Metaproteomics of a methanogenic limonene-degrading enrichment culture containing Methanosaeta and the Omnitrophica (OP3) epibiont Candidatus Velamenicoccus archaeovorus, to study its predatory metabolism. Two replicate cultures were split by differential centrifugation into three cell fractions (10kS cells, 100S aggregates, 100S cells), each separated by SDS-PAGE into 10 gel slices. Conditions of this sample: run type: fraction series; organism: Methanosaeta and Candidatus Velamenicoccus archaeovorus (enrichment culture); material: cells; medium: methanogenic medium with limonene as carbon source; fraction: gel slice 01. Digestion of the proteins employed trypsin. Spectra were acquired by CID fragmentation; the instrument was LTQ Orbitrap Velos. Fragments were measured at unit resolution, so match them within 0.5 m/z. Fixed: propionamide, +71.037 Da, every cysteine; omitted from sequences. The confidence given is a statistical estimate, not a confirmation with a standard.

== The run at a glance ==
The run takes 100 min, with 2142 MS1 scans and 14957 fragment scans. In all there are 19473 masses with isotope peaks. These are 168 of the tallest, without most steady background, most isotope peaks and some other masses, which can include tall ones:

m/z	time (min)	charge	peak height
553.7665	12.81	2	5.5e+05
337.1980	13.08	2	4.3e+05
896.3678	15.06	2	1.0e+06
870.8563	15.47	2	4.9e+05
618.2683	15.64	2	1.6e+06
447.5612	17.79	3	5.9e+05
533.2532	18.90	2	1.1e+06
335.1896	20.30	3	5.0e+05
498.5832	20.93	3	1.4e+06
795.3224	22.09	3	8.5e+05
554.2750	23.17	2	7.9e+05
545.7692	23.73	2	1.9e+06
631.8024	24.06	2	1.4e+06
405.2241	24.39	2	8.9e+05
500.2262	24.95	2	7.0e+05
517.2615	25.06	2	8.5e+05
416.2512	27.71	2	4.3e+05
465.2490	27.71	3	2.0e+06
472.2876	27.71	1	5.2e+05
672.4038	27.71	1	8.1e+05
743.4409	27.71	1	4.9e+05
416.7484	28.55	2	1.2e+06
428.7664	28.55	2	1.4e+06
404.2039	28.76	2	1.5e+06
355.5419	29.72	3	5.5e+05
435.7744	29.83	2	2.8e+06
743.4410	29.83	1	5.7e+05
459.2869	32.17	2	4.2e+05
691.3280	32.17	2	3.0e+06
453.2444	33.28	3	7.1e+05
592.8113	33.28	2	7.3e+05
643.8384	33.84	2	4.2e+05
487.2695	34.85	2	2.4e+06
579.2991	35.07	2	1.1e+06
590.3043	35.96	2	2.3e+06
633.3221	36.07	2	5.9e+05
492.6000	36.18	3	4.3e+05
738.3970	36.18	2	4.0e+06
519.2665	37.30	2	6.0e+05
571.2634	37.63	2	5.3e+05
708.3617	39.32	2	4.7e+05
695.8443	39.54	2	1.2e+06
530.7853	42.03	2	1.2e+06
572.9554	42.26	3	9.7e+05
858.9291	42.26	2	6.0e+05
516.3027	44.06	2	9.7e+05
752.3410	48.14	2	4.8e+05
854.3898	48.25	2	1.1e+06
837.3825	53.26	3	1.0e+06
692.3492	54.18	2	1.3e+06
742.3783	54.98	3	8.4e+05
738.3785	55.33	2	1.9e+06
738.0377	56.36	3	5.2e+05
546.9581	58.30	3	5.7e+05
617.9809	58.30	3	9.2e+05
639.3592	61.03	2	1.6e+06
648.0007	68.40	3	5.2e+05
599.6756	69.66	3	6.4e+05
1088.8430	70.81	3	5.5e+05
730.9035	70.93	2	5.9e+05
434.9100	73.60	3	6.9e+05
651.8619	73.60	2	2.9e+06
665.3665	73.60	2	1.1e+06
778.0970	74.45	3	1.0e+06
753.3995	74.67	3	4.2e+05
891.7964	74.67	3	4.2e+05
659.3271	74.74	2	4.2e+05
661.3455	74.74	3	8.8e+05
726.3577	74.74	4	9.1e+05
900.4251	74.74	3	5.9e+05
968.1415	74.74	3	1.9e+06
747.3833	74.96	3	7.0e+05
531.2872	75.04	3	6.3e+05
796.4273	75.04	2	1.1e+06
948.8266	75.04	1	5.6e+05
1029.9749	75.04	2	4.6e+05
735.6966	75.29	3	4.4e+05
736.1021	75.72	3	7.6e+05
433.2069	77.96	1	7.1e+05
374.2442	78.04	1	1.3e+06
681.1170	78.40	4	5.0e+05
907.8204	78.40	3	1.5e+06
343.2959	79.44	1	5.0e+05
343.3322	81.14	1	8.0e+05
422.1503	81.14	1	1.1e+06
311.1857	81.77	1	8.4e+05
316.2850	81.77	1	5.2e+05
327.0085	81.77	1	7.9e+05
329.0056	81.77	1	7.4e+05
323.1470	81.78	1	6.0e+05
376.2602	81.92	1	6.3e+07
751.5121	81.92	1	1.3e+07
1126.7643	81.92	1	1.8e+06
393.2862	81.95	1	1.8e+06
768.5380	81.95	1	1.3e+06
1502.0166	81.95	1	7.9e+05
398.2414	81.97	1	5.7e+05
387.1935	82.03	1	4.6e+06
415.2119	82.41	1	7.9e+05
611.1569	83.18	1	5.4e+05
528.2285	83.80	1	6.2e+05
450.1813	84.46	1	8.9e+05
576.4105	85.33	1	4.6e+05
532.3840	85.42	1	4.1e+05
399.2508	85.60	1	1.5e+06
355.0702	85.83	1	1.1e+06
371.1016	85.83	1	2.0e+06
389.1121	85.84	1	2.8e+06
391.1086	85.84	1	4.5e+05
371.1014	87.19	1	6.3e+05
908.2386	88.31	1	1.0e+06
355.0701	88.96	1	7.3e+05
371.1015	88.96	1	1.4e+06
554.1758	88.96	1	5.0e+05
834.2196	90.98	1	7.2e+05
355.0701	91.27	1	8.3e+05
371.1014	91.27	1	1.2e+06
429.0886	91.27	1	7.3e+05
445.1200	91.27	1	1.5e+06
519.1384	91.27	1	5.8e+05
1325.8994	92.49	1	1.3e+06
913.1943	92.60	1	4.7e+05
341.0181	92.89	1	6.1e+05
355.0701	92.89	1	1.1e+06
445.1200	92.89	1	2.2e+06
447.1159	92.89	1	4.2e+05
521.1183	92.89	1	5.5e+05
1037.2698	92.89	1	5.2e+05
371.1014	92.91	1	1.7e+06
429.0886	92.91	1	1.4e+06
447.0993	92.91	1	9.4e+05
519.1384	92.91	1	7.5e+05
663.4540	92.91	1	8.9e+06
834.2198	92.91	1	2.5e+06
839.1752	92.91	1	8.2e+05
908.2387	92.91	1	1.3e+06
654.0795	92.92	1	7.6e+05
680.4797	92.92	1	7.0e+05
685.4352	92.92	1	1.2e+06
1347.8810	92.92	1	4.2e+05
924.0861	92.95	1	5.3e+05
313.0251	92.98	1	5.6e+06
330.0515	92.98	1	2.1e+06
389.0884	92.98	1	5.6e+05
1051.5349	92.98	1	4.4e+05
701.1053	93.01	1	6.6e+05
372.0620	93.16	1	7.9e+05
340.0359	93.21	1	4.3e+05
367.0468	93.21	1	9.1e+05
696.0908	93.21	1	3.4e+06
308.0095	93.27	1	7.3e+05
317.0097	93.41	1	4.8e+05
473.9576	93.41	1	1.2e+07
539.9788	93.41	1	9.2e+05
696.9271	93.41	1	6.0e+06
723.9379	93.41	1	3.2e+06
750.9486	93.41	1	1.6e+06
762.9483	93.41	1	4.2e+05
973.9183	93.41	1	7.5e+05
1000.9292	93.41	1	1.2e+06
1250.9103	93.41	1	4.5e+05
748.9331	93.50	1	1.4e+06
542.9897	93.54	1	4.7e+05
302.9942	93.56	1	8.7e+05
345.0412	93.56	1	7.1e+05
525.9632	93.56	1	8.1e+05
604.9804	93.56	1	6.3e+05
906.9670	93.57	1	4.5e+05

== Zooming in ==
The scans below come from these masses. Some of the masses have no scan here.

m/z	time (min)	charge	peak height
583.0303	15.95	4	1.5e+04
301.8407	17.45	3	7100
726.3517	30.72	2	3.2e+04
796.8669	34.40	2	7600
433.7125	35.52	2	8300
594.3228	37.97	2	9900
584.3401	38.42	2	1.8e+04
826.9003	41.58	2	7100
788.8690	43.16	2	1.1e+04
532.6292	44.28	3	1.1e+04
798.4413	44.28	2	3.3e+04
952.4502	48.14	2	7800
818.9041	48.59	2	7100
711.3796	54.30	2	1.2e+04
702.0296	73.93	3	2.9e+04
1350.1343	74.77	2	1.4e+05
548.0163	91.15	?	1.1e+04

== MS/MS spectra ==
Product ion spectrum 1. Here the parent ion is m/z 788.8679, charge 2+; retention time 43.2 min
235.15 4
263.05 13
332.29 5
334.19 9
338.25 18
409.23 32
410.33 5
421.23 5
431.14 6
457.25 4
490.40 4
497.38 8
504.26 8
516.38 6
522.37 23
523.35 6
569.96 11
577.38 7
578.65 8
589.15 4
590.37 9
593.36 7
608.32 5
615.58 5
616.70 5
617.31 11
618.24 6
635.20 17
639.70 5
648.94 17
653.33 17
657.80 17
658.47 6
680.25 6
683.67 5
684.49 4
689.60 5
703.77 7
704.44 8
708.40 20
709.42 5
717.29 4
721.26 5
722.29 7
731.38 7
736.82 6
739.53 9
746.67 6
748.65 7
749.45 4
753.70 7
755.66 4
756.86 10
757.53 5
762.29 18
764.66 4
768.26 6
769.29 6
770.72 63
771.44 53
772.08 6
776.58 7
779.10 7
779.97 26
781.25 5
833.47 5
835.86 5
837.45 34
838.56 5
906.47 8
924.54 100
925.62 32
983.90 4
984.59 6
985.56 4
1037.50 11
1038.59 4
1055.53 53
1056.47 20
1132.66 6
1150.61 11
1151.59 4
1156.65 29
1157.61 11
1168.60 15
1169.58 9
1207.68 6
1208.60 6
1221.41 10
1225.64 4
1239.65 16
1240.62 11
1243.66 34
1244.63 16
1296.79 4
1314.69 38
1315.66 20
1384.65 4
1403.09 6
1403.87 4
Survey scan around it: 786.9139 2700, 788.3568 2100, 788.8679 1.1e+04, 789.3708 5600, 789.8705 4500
Identified fragments:
| m/z | ion |
|---|---|
| 235.15 | a2 |
| 334.19 | b3 |
| 338.25 | y2 |
| 409.23 | y3 |
| 410.33 | y3 isotope |
| 421.23 | b4 |
| 522.37 | b5 or y4 |
| 569.96 | y10-H2O++ |
| 593.36 | y5 |
| 648.94 | y12-H2O++ |
| 653.33 | b6 |
| 657.80 | y12++ |
| 708.40 | y6 |
| 709.42 | y6 isotope |
| 722.29 | b7-H2O |
| 739.53 | y13++ |
| 779.97 | precursor-H2O++ |
| 837.45 | y7 |
| 838.56 | y7 isotope |
| 906.47 | y8-H2O |
| 924.54 | y8 |
| 925.62 | y8 isotope |
| 984.59 | b9 |
| 985.56 | b9 isotope |
| 1037.50 | b10-H2O or y9-H2O |
| 1055.53 | y9 |
| 1056.47 | y9 isotope |
| 1150.61 | b11-H2O |
| 1151.59 | b11-H2O isotope |
| 1156.65 | y10 |
| 1157.61 | y10 isotope |
| 1168.60 | b11 |
| 1169.58 | b11 isotope |
| 1225.64 | y11-H2O |
| 1239.65 | b12 |
| 1240.62 | b12 isotope |
| 1243.66 | y11 |
| 1244.63 | y11 isotope |
| 1314.69 | y12 |
| 1315.66 | y12 isotope |
| 1384.65 | b13-H2O |
Sequences that fit:
1. VYASTMSEDALAYR - confident, 99%

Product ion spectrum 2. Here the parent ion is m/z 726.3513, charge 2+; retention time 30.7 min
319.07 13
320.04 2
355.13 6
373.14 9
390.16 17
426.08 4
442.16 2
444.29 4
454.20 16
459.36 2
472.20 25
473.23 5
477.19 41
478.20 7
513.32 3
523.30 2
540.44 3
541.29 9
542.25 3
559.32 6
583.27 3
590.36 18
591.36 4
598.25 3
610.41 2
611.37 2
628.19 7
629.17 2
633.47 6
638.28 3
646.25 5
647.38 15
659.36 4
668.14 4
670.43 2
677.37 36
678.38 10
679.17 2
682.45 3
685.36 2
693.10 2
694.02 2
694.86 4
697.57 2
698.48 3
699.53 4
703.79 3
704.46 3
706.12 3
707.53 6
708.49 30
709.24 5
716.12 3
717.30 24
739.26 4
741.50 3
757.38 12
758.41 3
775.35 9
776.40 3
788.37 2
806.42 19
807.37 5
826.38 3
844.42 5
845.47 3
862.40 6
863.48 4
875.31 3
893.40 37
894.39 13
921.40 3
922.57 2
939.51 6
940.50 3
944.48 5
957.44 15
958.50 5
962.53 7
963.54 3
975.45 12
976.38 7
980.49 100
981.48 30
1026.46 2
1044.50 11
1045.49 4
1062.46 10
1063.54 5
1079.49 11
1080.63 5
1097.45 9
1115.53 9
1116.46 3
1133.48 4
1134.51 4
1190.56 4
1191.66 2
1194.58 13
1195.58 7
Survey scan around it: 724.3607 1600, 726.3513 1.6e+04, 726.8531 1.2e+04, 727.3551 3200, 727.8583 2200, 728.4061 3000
Identified fragments:
| m/z | ion |
|---|---|
| 319.07 | y3 |
| 355.13 | b4-H2O |
| 373.14 | b4 |
| 390.16 | y4 |
| 444.29 | a5 |
| 454.20 | b5-H2O |
| 472.20 | b5 |
| 473.23 | b5 isotope |
| 477.19 | y5 |
| 478.20 | y5 isotope |
| 541.29 | b6-H2O |
| 559.32 | b6 |
| 590.36 | y6 |
| 591.36 | y6 isotope |
| 628.19 | b7-H2O |
| 629.17 | b7-H2O isotope |
| 646.25 | b7 |
| 647.38 | y13++ |
| 659.36 | y7-H2O |
| 677.37 | y7 |
| 678.38 | y7 isotope |
| 717.30 | precursor-H2O++ |
| 757.38 | b8-H2O |
| 758.41 | b8-H2O isotope |
| 775.35 | b8 |
| 776.40 | b8 isotope |
| 788.37 | y8-H2O |
| 806.42 | y8 |
| 807.37 | y8 isotope |
| 844.42 | b9-H2O |
| 845.47 | b9-H2O isotope |
| 862.40 | b9 |
| 863.48 | b9 isotope |
| 893.40 | y9 |
| 894.39 | y9 isotope |
| 957.44 | b10-H2O |
| 958.50 | b10-H2O isotope |
| 975.45 | b10 |
| 976.38 | b10 isotope |
| 980.49 | y10 |
| 981.48 | y10 isotope |
| 1044.50 | b11-H2O |
| 1045.49 | b11-H2O isotope |
| 1062.46 | b11 |
| 1063.54 | b11 isotope |
| 1079.49 | y11 |
| 1080.63 | y11 isotope |
| 1115.53 | b12-H2O |
| 1116.46 | b12-H2O isotope |
| 1133.48 | b12 |
| 1134.51 | b12 isotope |
| 1190.56 | b13 |
| 1191.66 | b13 isotope |
| 1194.58 | y12 |
| 1195.58 | y12 isotope |
Sequences that fit:
1. GTVDVSSESLSAGSR - confident, 99%

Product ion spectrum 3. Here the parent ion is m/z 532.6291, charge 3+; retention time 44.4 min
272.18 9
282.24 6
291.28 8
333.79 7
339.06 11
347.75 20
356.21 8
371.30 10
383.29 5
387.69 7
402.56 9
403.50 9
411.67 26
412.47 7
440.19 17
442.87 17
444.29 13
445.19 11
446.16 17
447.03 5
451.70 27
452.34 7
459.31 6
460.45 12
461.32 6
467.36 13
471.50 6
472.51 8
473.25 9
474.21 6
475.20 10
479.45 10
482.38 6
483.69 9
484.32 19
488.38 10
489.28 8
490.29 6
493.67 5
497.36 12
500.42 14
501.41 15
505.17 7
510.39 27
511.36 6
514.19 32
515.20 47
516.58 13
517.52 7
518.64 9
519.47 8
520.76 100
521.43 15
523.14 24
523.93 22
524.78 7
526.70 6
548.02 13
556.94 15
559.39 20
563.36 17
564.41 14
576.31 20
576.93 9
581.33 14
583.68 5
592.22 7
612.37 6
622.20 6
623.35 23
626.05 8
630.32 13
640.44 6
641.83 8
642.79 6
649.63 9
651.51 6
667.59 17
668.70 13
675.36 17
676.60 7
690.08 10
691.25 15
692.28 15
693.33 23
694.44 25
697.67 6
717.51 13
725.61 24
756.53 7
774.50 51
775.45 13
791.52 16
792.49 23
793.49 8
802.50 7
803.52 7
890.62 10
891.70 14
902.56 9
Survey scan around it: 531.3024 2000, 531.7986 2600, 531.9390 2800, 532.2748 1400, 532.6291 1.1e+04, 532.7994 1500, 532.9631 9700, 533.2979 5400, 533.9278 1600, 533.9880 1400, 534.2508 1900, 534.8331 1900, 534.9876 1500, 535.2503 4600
Identified fragments:
| m/z | ion |
|---|---|
| 451.70 | y9++ |
| 484.32 | b5 |
| 488.38 | y4 |
| 556.94 | y11++ |
| 559.39 | y5 |
| 563.36 | b6-H2O |
| 581.33 | b6 |
| 630.32 | y6 |
| 649.63 | y13++ |
| 694.44 | b7 |
| 717.51 | y7 |
| 725.61 | b15++ or y15-H2O++ |
| 774.50 | y8 |
| 775.45 | y8 isotope |
| 902.56 | y9 |
Sequences that fit:
1. QAVNAPIQGSAADLIK - confident, 99%

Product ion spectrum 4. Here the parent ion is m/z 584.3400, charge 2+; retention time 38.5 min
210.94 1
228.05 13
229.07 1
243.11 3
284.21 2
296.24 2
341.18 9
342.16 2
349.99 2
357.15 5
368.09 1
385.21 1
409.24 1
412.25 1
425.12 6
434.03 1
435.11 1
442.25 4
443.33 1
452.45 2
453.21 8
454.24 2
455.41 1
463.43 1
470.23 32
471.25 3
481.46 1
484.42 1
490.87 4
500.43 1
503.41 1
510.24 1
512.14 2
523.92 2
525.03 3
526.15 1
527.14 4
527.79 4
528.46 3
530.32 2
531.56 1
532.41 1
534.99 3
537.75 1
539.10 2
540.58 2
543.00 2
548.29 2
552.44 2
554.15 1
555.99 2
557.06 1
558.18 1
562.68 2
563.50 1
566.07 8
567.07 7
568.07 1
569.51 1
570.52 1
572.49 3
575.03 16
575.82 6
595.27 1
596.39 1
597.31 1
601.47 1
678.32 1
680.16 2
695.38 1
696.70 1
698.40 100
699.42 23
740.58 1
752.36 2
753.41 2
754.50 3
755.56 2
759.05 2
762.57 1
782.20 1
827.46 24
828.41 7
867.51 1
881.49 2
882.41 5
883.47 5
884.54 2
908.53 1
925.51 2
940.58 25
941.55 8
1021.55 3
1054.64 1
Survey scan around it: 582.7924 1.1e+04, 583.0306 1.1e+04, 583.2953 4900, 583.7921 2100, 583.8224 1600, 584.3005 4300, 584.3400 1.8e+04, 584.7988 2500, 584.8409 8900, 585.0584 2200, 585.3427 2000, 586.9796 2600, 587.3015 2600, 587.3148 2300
Identified fragments:
| m/z | ion |
|---|---|
| 228.05 | b2 |
| 243.11 | y2-NH3 |
| 341.18 | b3 |
| 442.25 | a4 |
| 453.21 | b4-NH3 |
| 454.24 | b4-NH3 isotope |
| 470.23 | b4 |
| 471.25 | b4 isotope |
| 527.79 | y11++ |
| 530.32 | y6 |
| 575.03 | precursor-H2O++ |
| 698.40 | y8 |
| 699.42 | y8 isotope |
| 827.46 | y9 |
| 828.41 | y9 isotope |
| 940.58 | y10 |
| 941.55 | y10 isotope |
| 1021.55 | b11 |
Sequences that fit:
1. INLEPAGGGVIK - confident, 99%

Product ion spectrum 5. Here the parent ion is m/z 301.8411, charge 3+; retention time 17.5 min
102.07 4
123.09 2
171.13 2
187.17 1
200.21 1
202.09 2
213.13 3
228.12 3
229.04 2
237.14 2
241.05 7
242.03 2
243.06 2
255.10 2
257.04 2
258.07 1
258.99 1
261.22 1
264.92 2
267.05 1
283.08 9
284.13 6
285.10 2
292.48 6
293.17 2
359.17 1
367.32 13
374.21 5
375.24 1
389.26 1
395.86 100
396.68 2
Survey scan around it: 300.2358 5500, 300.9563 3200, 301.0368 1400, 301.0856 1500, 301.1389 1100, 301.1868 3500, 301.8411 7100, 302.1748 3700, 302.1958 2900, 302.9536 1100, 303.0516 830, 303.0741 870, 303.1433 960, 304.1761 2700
Identified fragments:
| m/z | ion |
|---|---|
| 367.32 | y6++ |
| 374.21 | y3 |
| 375.24 | y3 isotope |
| 395.86 | y7++ |
Sequences that fit:
1. IGMEVAKR - probable, 90%

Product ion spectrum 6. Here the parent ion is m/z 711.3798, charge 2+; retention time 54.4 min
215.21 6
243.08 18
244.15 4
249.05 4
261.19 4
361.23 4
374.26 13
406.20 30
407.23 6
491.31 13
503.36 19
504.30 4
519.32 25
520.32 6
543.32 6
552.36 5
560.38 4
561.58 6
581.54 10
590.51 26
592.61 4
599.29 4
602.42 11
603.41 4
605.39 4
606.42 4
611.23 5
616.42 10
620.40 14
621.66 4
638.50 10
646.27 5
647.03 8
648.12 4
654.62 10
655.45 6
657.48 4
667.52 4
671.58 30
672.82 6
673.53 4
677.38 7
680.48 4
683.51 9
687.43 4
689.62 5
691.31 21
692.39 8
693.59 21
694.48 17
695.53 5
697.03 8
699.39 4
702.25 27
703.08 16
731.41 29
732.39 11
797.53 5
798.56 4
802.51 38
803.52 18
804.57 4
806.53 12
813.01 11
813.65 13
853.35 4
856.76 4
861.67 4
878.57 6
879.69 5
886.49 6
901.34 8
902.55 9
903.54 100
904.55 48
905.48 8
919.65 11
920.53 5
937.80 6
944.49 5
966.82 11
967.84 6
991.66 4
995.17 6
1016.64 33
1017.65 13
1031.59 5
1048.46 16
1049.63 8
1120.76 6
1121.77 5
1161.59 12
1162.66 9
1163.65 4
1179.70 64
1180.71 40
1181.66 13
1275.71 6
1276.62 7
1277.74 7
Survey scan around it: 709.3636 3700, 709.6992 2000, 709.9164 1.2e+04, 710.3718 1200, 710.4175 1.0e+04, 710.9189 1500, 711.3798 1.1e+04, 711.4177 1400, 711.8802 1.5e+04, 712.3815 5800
Identified fragments:
| m/z | ion |
|---|---|
| 215.21 | a2 |
| 243.08 | b2 |
| 261.19 | y2 |
| 374.26 | y3 |
| 406.20 | b3 |
| 407.23 | b3 isotope |
| 491.31 | a4 |
| 503.36 | y4 |
| 504.30 | y4 isotope |
| 519.32 | b4 |
| 520.32 | b4 isotope |
| 590.51 | y10++ |
| 599.29 | y5-NH3 |
| 602.42 | b5-H2O |
| 603.41 | b5-H2O isotope |
| 616.42 | y5 |
| 620.40 | b5 |
| 691.31 | b6 |
| 692.39 | b6 isotope |
| 702.25 | precursor-H2O++ |
| 731.41 | y6 |
| 732.39 | y6 isotope |
| 802.51 | y7 |
| 803.52 | y7 isotope |
| 806.53 | b7 |
| 886.49 | y8-NH3 |
| 903.54 | y8 |
| 904.55 | y8 isotope |
| 919.65 | b8 |
| 920.53 | b8 isotope |
| 1016.64 | y9 |
| 1017.65 | y9 isotope |
| 1048.46 | b9 |
| 1049.63 | b9 isotope |
| 1161.59 | b10 |
| 1179.70 | y10 |
| 1180.71 | y10 isotope |
| 1275.71 | b11 |
Sequences that fit:
1. IEYITADLELNK - confident, 99%

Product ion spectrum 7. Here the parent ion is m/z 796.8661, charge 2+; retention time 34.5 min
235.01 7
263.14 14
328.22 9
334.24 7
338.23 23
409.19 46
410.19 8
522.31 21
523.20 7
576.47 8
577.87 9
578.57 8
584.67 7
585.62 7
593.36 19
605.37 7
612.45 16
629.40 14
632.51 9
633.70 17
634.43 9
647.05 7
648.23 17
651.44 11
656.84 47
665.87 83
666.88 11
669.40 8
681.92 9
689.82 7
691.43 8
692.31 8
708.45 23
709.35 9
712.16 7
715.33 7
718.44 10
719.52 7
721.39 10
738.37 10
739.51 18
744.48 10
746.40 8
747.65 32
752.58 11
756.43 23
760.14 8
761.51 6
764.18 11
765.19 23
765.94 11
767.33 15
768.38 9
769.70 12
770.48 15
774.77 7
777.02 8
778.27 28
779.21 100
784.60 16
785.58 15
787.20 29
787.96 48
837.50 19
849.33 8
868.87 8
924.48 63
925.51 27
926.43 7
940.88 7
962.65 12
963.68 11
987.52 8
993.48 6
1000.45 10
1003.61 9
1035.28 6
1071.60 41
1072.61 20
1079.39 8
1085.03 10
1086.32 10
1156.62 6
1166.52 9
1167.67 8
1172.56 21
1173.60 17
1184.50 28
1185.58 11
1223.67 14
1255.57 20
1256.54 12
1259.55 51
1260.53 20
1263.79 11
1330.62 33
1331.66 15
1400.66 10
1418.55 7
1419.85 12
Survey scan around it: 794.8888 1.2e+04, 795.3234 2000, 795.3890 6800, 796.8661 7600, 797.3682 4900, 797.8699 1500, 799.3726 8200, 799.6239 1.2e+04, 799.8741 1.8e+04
Compared with scan 1, this peptide measures about 16.00 Da heavier. Recurring here: scan 1's b3, y2, y3, y5, y6, y7 and y8. Shifted by that mass: scan 1's b6 to 669.40, b9 to 1000.45, b11 to 1184.50, b12 to 1255.57, y9 to 1071.60.
Identified fragments:
| m/z | ion |
|---|---|
| 263.14 | b2 |
| 334.24 | b3 |
| 338.23 | y2 |
| 409.19 | y3 |
| 410.19 | y3 isotope |
| 522.31 | b5 or y4 |
| 576.47 | y5-NH3 |
| 593.36 | y5 |
| 656.84 | y12-H2O++ |
| 665.87 | y12++ |
| 669.40 | b6 |
| 708.45 | y6 |
| 709.35 | y6 isotope |
| 738.37 | b7-H2O |
| 747.65 | y13++ |
| 756.43 | b7 |
| 787.96 | precursor-H2O++ |
| 837.50 | y7 |
| 924.48 | y8 |
| 925.51 | y8 isotope |
| 1000.45 | b9 |
| 1071.60 | y9 |
| 1072.61 | y9 isotope |
| 1156.62 | a11 |
| 1166.52 | b11-H2O |
| 1167.67 | b11-H2O isotope |
| 1172.56 | y10 |
| 1173.60 | y10 isotope |
| 1184.50 | b11 |
| 1185.58 | b11 isotope |
| 1255.57 | b12 |
| 1256.54 | b12 isotope |
| 1259.55 | y11 |
| 1260.53 | y11 isotope |
| 1330.62 | y12 |
| 1331.66 | y12 isotope |
| 1400.66 | b13-H2O |
| 1418.55 | b13 |
Sequences that fit:
1. VYASTM(ox)SEDALAYR - confident, 99%

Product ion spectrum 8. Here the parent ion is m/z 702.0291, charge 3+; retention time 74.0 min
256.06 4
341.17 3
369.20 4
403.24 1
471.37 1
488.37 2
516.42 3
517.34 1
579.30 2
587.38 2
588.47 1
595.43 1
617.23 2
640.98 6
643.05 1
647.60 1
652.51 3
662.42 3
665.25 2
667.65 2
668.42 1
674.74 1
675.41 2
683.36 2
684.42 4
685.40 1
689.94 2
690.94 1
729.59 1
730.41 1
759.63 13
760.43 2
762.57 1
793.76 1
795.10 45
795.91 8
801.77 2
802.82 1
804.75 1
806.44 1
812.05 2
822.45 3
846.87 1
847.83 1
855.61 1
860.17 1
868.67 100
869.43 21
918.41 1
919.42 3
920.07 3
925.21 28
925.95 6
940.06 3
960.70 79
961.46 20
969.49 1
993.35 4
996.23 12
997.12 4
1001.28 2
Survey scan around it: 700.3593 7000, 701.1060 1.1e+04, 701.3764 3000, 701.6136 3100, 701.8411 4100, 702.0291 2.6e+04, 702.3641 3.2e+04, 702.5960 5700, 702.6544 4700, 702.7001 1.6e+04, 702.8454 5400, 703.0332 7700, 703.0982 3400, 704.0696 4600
Identified fragments: no ion series assigned
Sequences that fit: unidentified

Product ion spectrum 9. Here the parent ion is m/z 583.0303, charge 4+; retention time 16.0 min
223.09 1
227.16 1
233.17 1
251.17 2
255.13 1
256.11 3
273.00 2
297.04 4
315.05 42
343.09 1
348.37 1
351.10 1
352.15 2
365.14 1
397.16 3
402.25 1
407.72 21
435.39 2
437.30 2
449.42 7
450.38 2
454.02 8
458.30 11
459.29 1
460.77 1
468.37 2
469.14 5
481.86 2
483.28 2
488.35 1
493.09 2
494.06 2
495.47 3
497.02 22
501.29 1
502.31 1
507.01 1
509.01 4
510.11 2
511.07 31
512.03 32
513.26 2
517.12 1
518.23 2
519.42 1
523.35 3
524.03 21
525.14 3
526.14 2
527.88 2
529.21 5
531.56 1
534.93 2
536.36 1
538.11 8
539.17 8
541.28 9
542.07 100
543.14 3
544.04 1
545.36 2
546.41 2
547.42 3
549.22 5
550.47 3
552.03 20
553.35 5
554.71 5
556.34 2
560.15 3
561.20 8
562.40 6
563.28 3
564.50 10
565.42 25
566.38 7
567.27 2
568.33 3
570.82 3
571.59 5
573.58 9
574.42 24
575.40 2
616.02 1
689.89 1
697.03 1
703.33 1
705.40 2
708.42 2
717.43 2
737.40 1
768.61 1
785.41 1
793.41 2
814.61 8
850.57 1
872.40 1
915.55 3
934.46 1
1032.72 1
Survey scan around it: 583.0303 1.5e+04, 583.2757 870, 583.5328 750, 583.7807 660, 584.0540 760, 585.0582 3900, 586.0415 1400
Identified fragments: no ion series assigned
Sequences that fit: no confident match

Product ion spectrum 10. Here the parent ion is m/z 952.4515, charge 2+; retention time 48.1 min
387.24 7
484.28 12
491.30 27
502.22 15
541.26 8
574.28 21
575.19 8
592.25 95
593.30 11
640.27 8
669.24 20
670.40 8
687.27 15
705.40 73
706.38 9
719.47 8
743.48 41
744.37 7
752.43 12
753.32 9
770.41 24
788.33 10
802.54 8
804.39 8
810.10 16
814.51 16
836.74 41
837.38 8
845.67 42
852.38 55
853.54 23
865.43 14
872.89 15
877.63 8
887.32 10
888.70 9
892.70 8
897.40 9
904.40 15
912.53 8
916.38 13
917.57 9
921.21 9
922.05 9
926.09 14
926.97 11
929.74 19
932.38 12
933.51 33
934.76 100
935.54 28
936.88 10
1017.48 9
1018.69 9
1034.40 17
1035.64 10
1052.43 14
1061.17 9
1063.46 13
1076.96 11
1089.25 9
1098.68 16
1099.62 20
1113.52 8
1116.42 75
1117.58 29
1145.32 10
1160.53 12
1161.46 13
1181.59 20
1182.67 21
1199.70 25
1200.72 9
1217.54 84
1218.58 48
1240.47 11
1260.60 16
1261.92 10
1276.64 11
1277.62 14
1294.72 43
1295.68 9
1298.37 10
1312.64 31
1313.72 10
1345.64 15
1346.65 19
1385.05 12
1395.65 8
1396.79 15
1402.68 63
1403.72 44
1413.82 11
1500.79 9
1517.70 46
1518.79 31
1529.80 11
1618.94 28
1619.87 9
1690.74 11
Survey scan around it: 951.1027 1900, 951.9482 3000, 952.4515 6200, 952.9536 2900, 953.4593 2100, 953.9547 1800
Identified fragments:
| m/z | ion |
|---|---|
| 387.24 | b4 |
| 484.28 | b5-H2O |
| 491.30 | y4 |
| 502.22 | b5 |
| 541.26 | b6-H2O |
| 574.28 | y5-H2O |
| 575.19 | y5-H2O isotope |
| 592.25 | y5 |
| 593.30 | y5 isotope |
| 669.24 | b7-H2O |
| 687.27 | b7 |
| 705.40 | y6 |
| 706.38 | y6 isotope |
| 770.41 | b8-H2O |
| 788.33 | b8 |
| 810.10 | y14++ |
| 845.67 | y15++ |
| 852.38 | y7 |
| 853.54 | y7 isotope |
| 933.51 | b9-H2O |
| 1052.43 | b10 |
| 1116.42 | y9 |
| 1117.58 | y9 isotope |
| 1181.59 | b11-H2O |
| 1199.70 | b11 |
| 1200.72 | b11 isotope |
| 1217.54 | y10 |
| 1218.58 | y10 isotope |
| 1294.72 | b12-H2O |
| 1312.64 | b12 |
| 1313.72 | b12 isotope |
| 1345.64 | y11 |
| 1395.65 | b13-H2O |
| 1396.79 | b13-NH3 |
| 1402.68 | y12 |
| 1403.72 | y12 isotope |
| 1413.82 | b13 |
| 1517.70 | y13 |
| 1518.79 | y13 isotope |
| 1618.94 | y14 |
| 1619.87 | y14 isotope |
Sequences that fit:
1. LTATDGQTYTFITDNDK - confident, 99%

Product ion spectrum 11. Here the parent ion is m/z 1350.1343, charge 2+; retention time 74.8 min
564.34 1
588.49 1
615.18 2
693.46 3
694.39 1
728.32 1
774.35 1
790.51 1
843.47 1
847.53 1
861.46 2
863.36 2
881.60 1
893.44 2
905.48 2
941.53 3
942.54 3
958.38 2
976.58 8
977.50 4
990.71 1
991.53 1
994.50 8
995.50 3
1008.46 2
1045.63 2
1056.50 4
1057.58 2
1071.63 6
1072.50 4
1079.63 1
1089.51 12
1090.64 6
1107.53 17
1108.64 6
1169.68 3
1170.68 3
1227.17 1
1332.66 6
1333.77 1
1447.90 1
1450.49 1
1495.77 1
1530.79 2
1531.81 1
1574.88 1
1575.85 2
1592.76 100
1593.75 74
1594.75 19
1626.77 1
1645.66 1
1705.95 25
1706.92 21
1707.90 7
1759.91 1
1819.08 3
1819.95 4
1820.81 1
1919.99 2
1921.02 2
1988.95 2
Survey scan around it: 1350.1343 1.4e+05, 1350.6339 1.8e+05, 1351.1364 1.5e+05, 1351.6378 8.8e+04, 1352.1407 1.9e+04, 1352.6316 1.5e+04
Identified fragments:
| m/z | ion |
|---|---|
| 693.46 | y6 |
| 694.39 | y6 isotope |
| 863.36 | b8-H2O |
| 941.53 | y8 |
| 976.58 | b9-H2O |
| 977.50 | b9-H2O isotope |
| 994.50 | b9 |
| 995.50 | b9 isotope |
| 1056.50 | y9 |
| 1057.58 | y9 isotope |
| 1089.51 | b10-H2O |
| 1090.64 | b10-H2O isotope |
| 1107.53 | b10 |
| 1108.64 | b10 isotope |
| 1169.68 | y10 |
| 1332.66 | y11 |
| 1333.77 | y11 isotope |
| 1530.79 | b13 |
| 1531.81 | b13 isotope |
| 1575.85 | y13-NH3 |
| 1592.76 | y13 |
| 1593.75 | y13 isotope |
| 1705.95 | y14 |
| 1706.92 | y14 isotope |
| 1819.08 | y15 |
| 1819.95 | y15 isotope |
| 1919.99 | y16 |
| 1921.02 | y16 isotope |
Sequences that fit:
1. FVDSDDTTLLPYYLDTFSTTEQK - confident, 99%

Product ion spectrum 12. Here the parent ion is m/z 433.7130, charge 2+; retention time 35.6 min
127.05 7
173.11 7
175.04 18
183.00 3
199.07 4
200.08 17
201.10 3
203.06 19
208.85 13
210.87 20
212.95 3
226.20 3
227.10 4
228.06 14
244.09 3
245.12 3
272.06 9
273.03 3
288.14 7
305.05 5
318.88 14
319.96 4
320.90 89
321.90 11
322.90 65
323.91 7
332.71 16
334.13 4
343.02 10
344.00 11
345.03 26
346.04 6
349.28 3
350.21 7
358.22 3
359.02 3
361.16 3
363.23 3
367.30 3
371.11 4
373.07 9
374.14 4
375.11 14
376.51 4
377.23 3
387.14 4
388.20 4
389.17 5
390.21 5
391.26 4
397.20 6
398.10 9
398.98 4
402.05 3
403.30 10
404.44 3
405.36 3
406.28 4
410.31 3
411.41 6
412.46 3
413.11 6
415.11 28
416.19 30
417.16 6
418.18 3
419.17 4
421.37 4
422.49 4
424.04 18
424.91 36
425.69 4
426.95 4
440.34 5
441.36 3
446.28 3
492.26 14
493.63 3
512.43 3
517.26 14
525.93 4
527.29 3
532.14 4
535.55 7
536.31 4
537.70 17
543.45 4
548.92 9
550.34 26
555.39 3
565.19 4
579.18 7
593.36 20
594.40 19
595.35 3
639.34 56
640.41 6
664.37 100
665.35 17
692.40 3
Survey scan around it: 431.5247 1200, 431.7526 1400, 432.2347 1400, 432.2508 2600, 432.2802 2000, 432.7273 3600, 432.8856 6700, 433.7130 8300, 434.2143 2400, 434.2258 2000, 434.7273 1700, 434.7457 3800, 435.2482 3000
Identified fragments:
| m/z | ion |
|---|---|
| 175.04 | y1 or a2 |
| 203.06 | b2 |
| 288.14 | y2 |
| 332.71 | y5++ |
| 350.21 | b3 |
| 403.30 | y3 |
| 404.44 | y3 isotope |
| 424.91 | precursor-H2O++ |
| 517.26 | y4 |
| 579.18 | b5 |
| 664.37 | y5 |
| 665.35 | y5 isotope |
| 692.40 | b6 |
Sequences that fit:
1. AMFNDLR - confident, 98%

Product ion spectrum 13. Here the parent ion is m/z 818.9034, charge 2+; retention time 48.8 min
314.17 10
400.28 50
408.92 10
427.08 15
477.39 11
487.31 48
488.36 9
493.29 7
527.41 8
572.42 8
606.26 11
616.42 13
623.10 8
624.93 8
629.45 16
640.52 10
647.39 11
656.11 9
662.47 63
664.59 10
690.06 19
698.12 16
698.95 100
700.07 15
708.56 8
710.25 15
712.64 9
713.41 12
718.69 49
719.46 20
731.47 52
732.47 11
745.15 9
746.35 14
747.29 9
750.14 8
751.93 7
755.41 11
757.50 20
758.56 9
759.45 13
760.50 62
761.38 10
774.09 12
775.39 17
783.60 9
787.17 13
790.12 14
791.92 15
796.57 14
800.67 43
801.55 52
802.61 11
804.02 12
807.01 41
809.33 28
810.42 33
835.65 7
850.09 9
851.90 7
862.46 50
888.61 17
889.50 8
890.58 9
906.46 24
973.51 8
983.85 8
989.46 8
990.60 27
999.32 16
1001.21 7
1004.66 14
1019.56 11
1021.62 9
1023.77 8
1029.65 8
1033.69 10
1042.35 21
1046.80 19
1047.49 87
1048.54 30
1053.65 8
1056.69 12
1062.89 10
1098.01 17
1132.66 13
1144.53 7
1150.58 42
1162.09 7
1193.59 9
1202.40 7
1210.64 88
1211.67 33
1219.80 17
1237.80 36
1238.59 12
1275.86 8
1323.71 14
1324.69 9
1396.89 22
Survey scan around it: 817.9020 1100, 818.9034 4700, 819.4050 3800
Identified fragments:
| m/z | ion |
|---|---|
| 314.17 | b3 |
| 400.28 | y4 |
| 487.31 | y5 |
| 488.36 | y5 isotope |
| 572.42 | b5-H2O |
| 616.42 | y6 |
| 629.45 | b6-H2O |
| 647.39 | b6 |
| 662.47 | y12++ |
| 713.41 | y7-H2O |
| 731.47 | y7 |
| 732.47 | y7 isotope |
| 757.50 | b7-H2O |
| 758.56 | b7-H2O isotope |
| 775.39 | b7 or y14++ |
| 862.46 | y8 |
| 888.61 | b8-H2O |
| 906.46 | b8 |
| 973.51 | y9-NH3 |
| 990.60 | y9 |
| 1021.62 | b9 |
| 1029.65 | y10-H2O |
| 1047.49 | y10 |
| 1048.54 | y10 isotope |
| 1132.66 | b10-H2O |
| 1150.58 | b10 |
| 1193.59 | y11-NH3 |
| 1210.64 | y11 |
| 1211.67 | y11 isotope |
| 1323.71 | y12 |
| 1324.69 | y12 isotope |
Sequences that fit:
1. SILIYGQMDESPGAR - confident, 99%

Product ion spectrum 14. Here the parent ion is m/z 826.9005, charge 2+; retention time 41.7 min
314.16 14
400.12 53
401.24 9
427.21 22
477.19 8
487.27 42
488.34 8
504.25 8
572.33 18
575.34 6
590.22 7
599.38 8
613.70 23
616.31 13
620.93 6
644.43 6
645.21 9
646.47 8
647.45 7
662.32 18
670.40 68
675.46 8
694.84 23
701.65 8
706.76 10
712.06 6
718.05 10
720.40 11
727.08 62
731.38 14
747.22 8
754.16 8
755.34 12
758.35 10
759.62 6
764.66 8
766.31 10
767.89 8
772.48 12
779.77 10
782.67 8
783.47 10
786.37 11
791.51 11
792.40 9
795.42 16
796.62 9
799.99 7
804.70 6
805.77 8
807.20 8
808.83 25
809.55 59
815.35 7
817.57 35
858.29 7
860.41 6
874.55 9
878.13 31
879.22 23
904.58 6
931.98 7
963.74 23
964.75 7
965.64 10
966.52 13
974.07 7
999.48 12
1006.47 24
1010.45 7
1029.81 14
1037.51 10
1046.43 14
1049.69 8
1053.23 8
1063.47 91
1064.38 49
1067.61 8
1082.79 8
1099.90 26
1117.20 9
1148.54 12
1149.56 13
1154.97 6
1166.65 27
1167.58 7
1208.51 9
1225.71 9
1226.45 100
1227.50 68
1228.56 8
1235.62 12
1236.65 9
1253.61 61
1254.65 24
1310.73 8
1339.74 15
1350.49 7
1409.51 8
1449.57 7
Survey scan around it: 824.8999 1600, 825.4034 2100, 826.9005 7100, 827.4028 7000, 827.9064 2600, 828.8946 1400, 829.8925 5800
Compared with scan 13, the neutral mass is about 15.99 Da heavier. Shared peaks include scan 13's b3, y4, y5, y6 and y7. Shifted by that mass: scan 13's b9 to 1037.51, b10 to 1166.65, y8 to 878.13, y9 to 1006.47, y10 to 1063.47.
Identified fragments:
| m/z | ion |
|---|---|
| 314.16 | b3 |
| 400.12 | y4 |
| 401.24 | y4 isotope |
| 427.21 | b4 |
| 487.27 | y5 |
| 488.34 | y5 isotope |
| 572.33 | b5-H2O |
| 590.22 | b5 |
| 599.38 | y6-NH3 |
| 616.31 | y6 |
| 670.40 | y12++ |
| 727.08 | y13++ |
| 731.38 | y7 |
| 758.35 | b7-NH3 |
| 783.47 | y14++ |
| 817.57 | precursor-H2O++ |
| 860.41 | y8-H2O |
| 878.13 | y8 |
| 879.22 | y8 isotope |
| 904.58 | b8-H2O |
| 1006.47 | y9 |
| 1037.51 | b9 |
| 1046.43 | y10-NH3 |
| 1063.47 | y10 |
| 1064.38 | y10 isotope |
| 1148.54 | b10-H2O |
| 1149.56 | b10-NH3 |
| 1166.65 | b10 |
| 1167.58 | b10 isotope |
| 1208.51 | y11-H2O |
| 1226.45 | y11 |
| 1227.50 | y11 isotope |
| 1235.62 | b11-H2O |
| 1236.65 | b11-H2O isotope |
| 1253.61 | b11 |
| 1254.65 | b11 isotope |
| 1339.74 | y12 |
| 1350.49 | b12 |
Sequences that fit:
1. SILIYGQM(ox)DESPGAR - confident, 99%

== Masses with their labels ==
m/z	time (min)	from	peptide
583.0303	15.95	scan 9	unknown
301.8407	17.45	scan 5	IGMEVAKR
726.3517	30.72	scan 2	GTVDVSSESLSAGSR
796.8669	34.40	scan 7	VYASTM(ox)SEDALAYR
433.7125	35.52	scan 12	AMFNDLR
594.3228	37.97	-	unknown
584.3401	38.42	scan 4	INLEPAGGGVIK
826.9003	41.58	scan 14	SILIYGQM(ox)DESPGAR
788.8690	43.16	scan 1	VYASTMSEDALAYR
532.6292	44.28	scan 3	QAVNAPIQGSAADLIK
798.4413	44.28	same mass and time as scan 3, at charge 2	QAVNAPIQGSAADLIK
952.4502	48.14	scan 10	LTATDGQTYTFITDNDK
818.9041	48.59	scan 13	SILIYGQMDESPGAR
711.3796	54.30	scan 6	IEYITADLELNK
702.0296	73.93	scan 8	unknown
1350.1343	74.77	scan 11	FVDSDDTTLLPYYLDTFSTTEQK
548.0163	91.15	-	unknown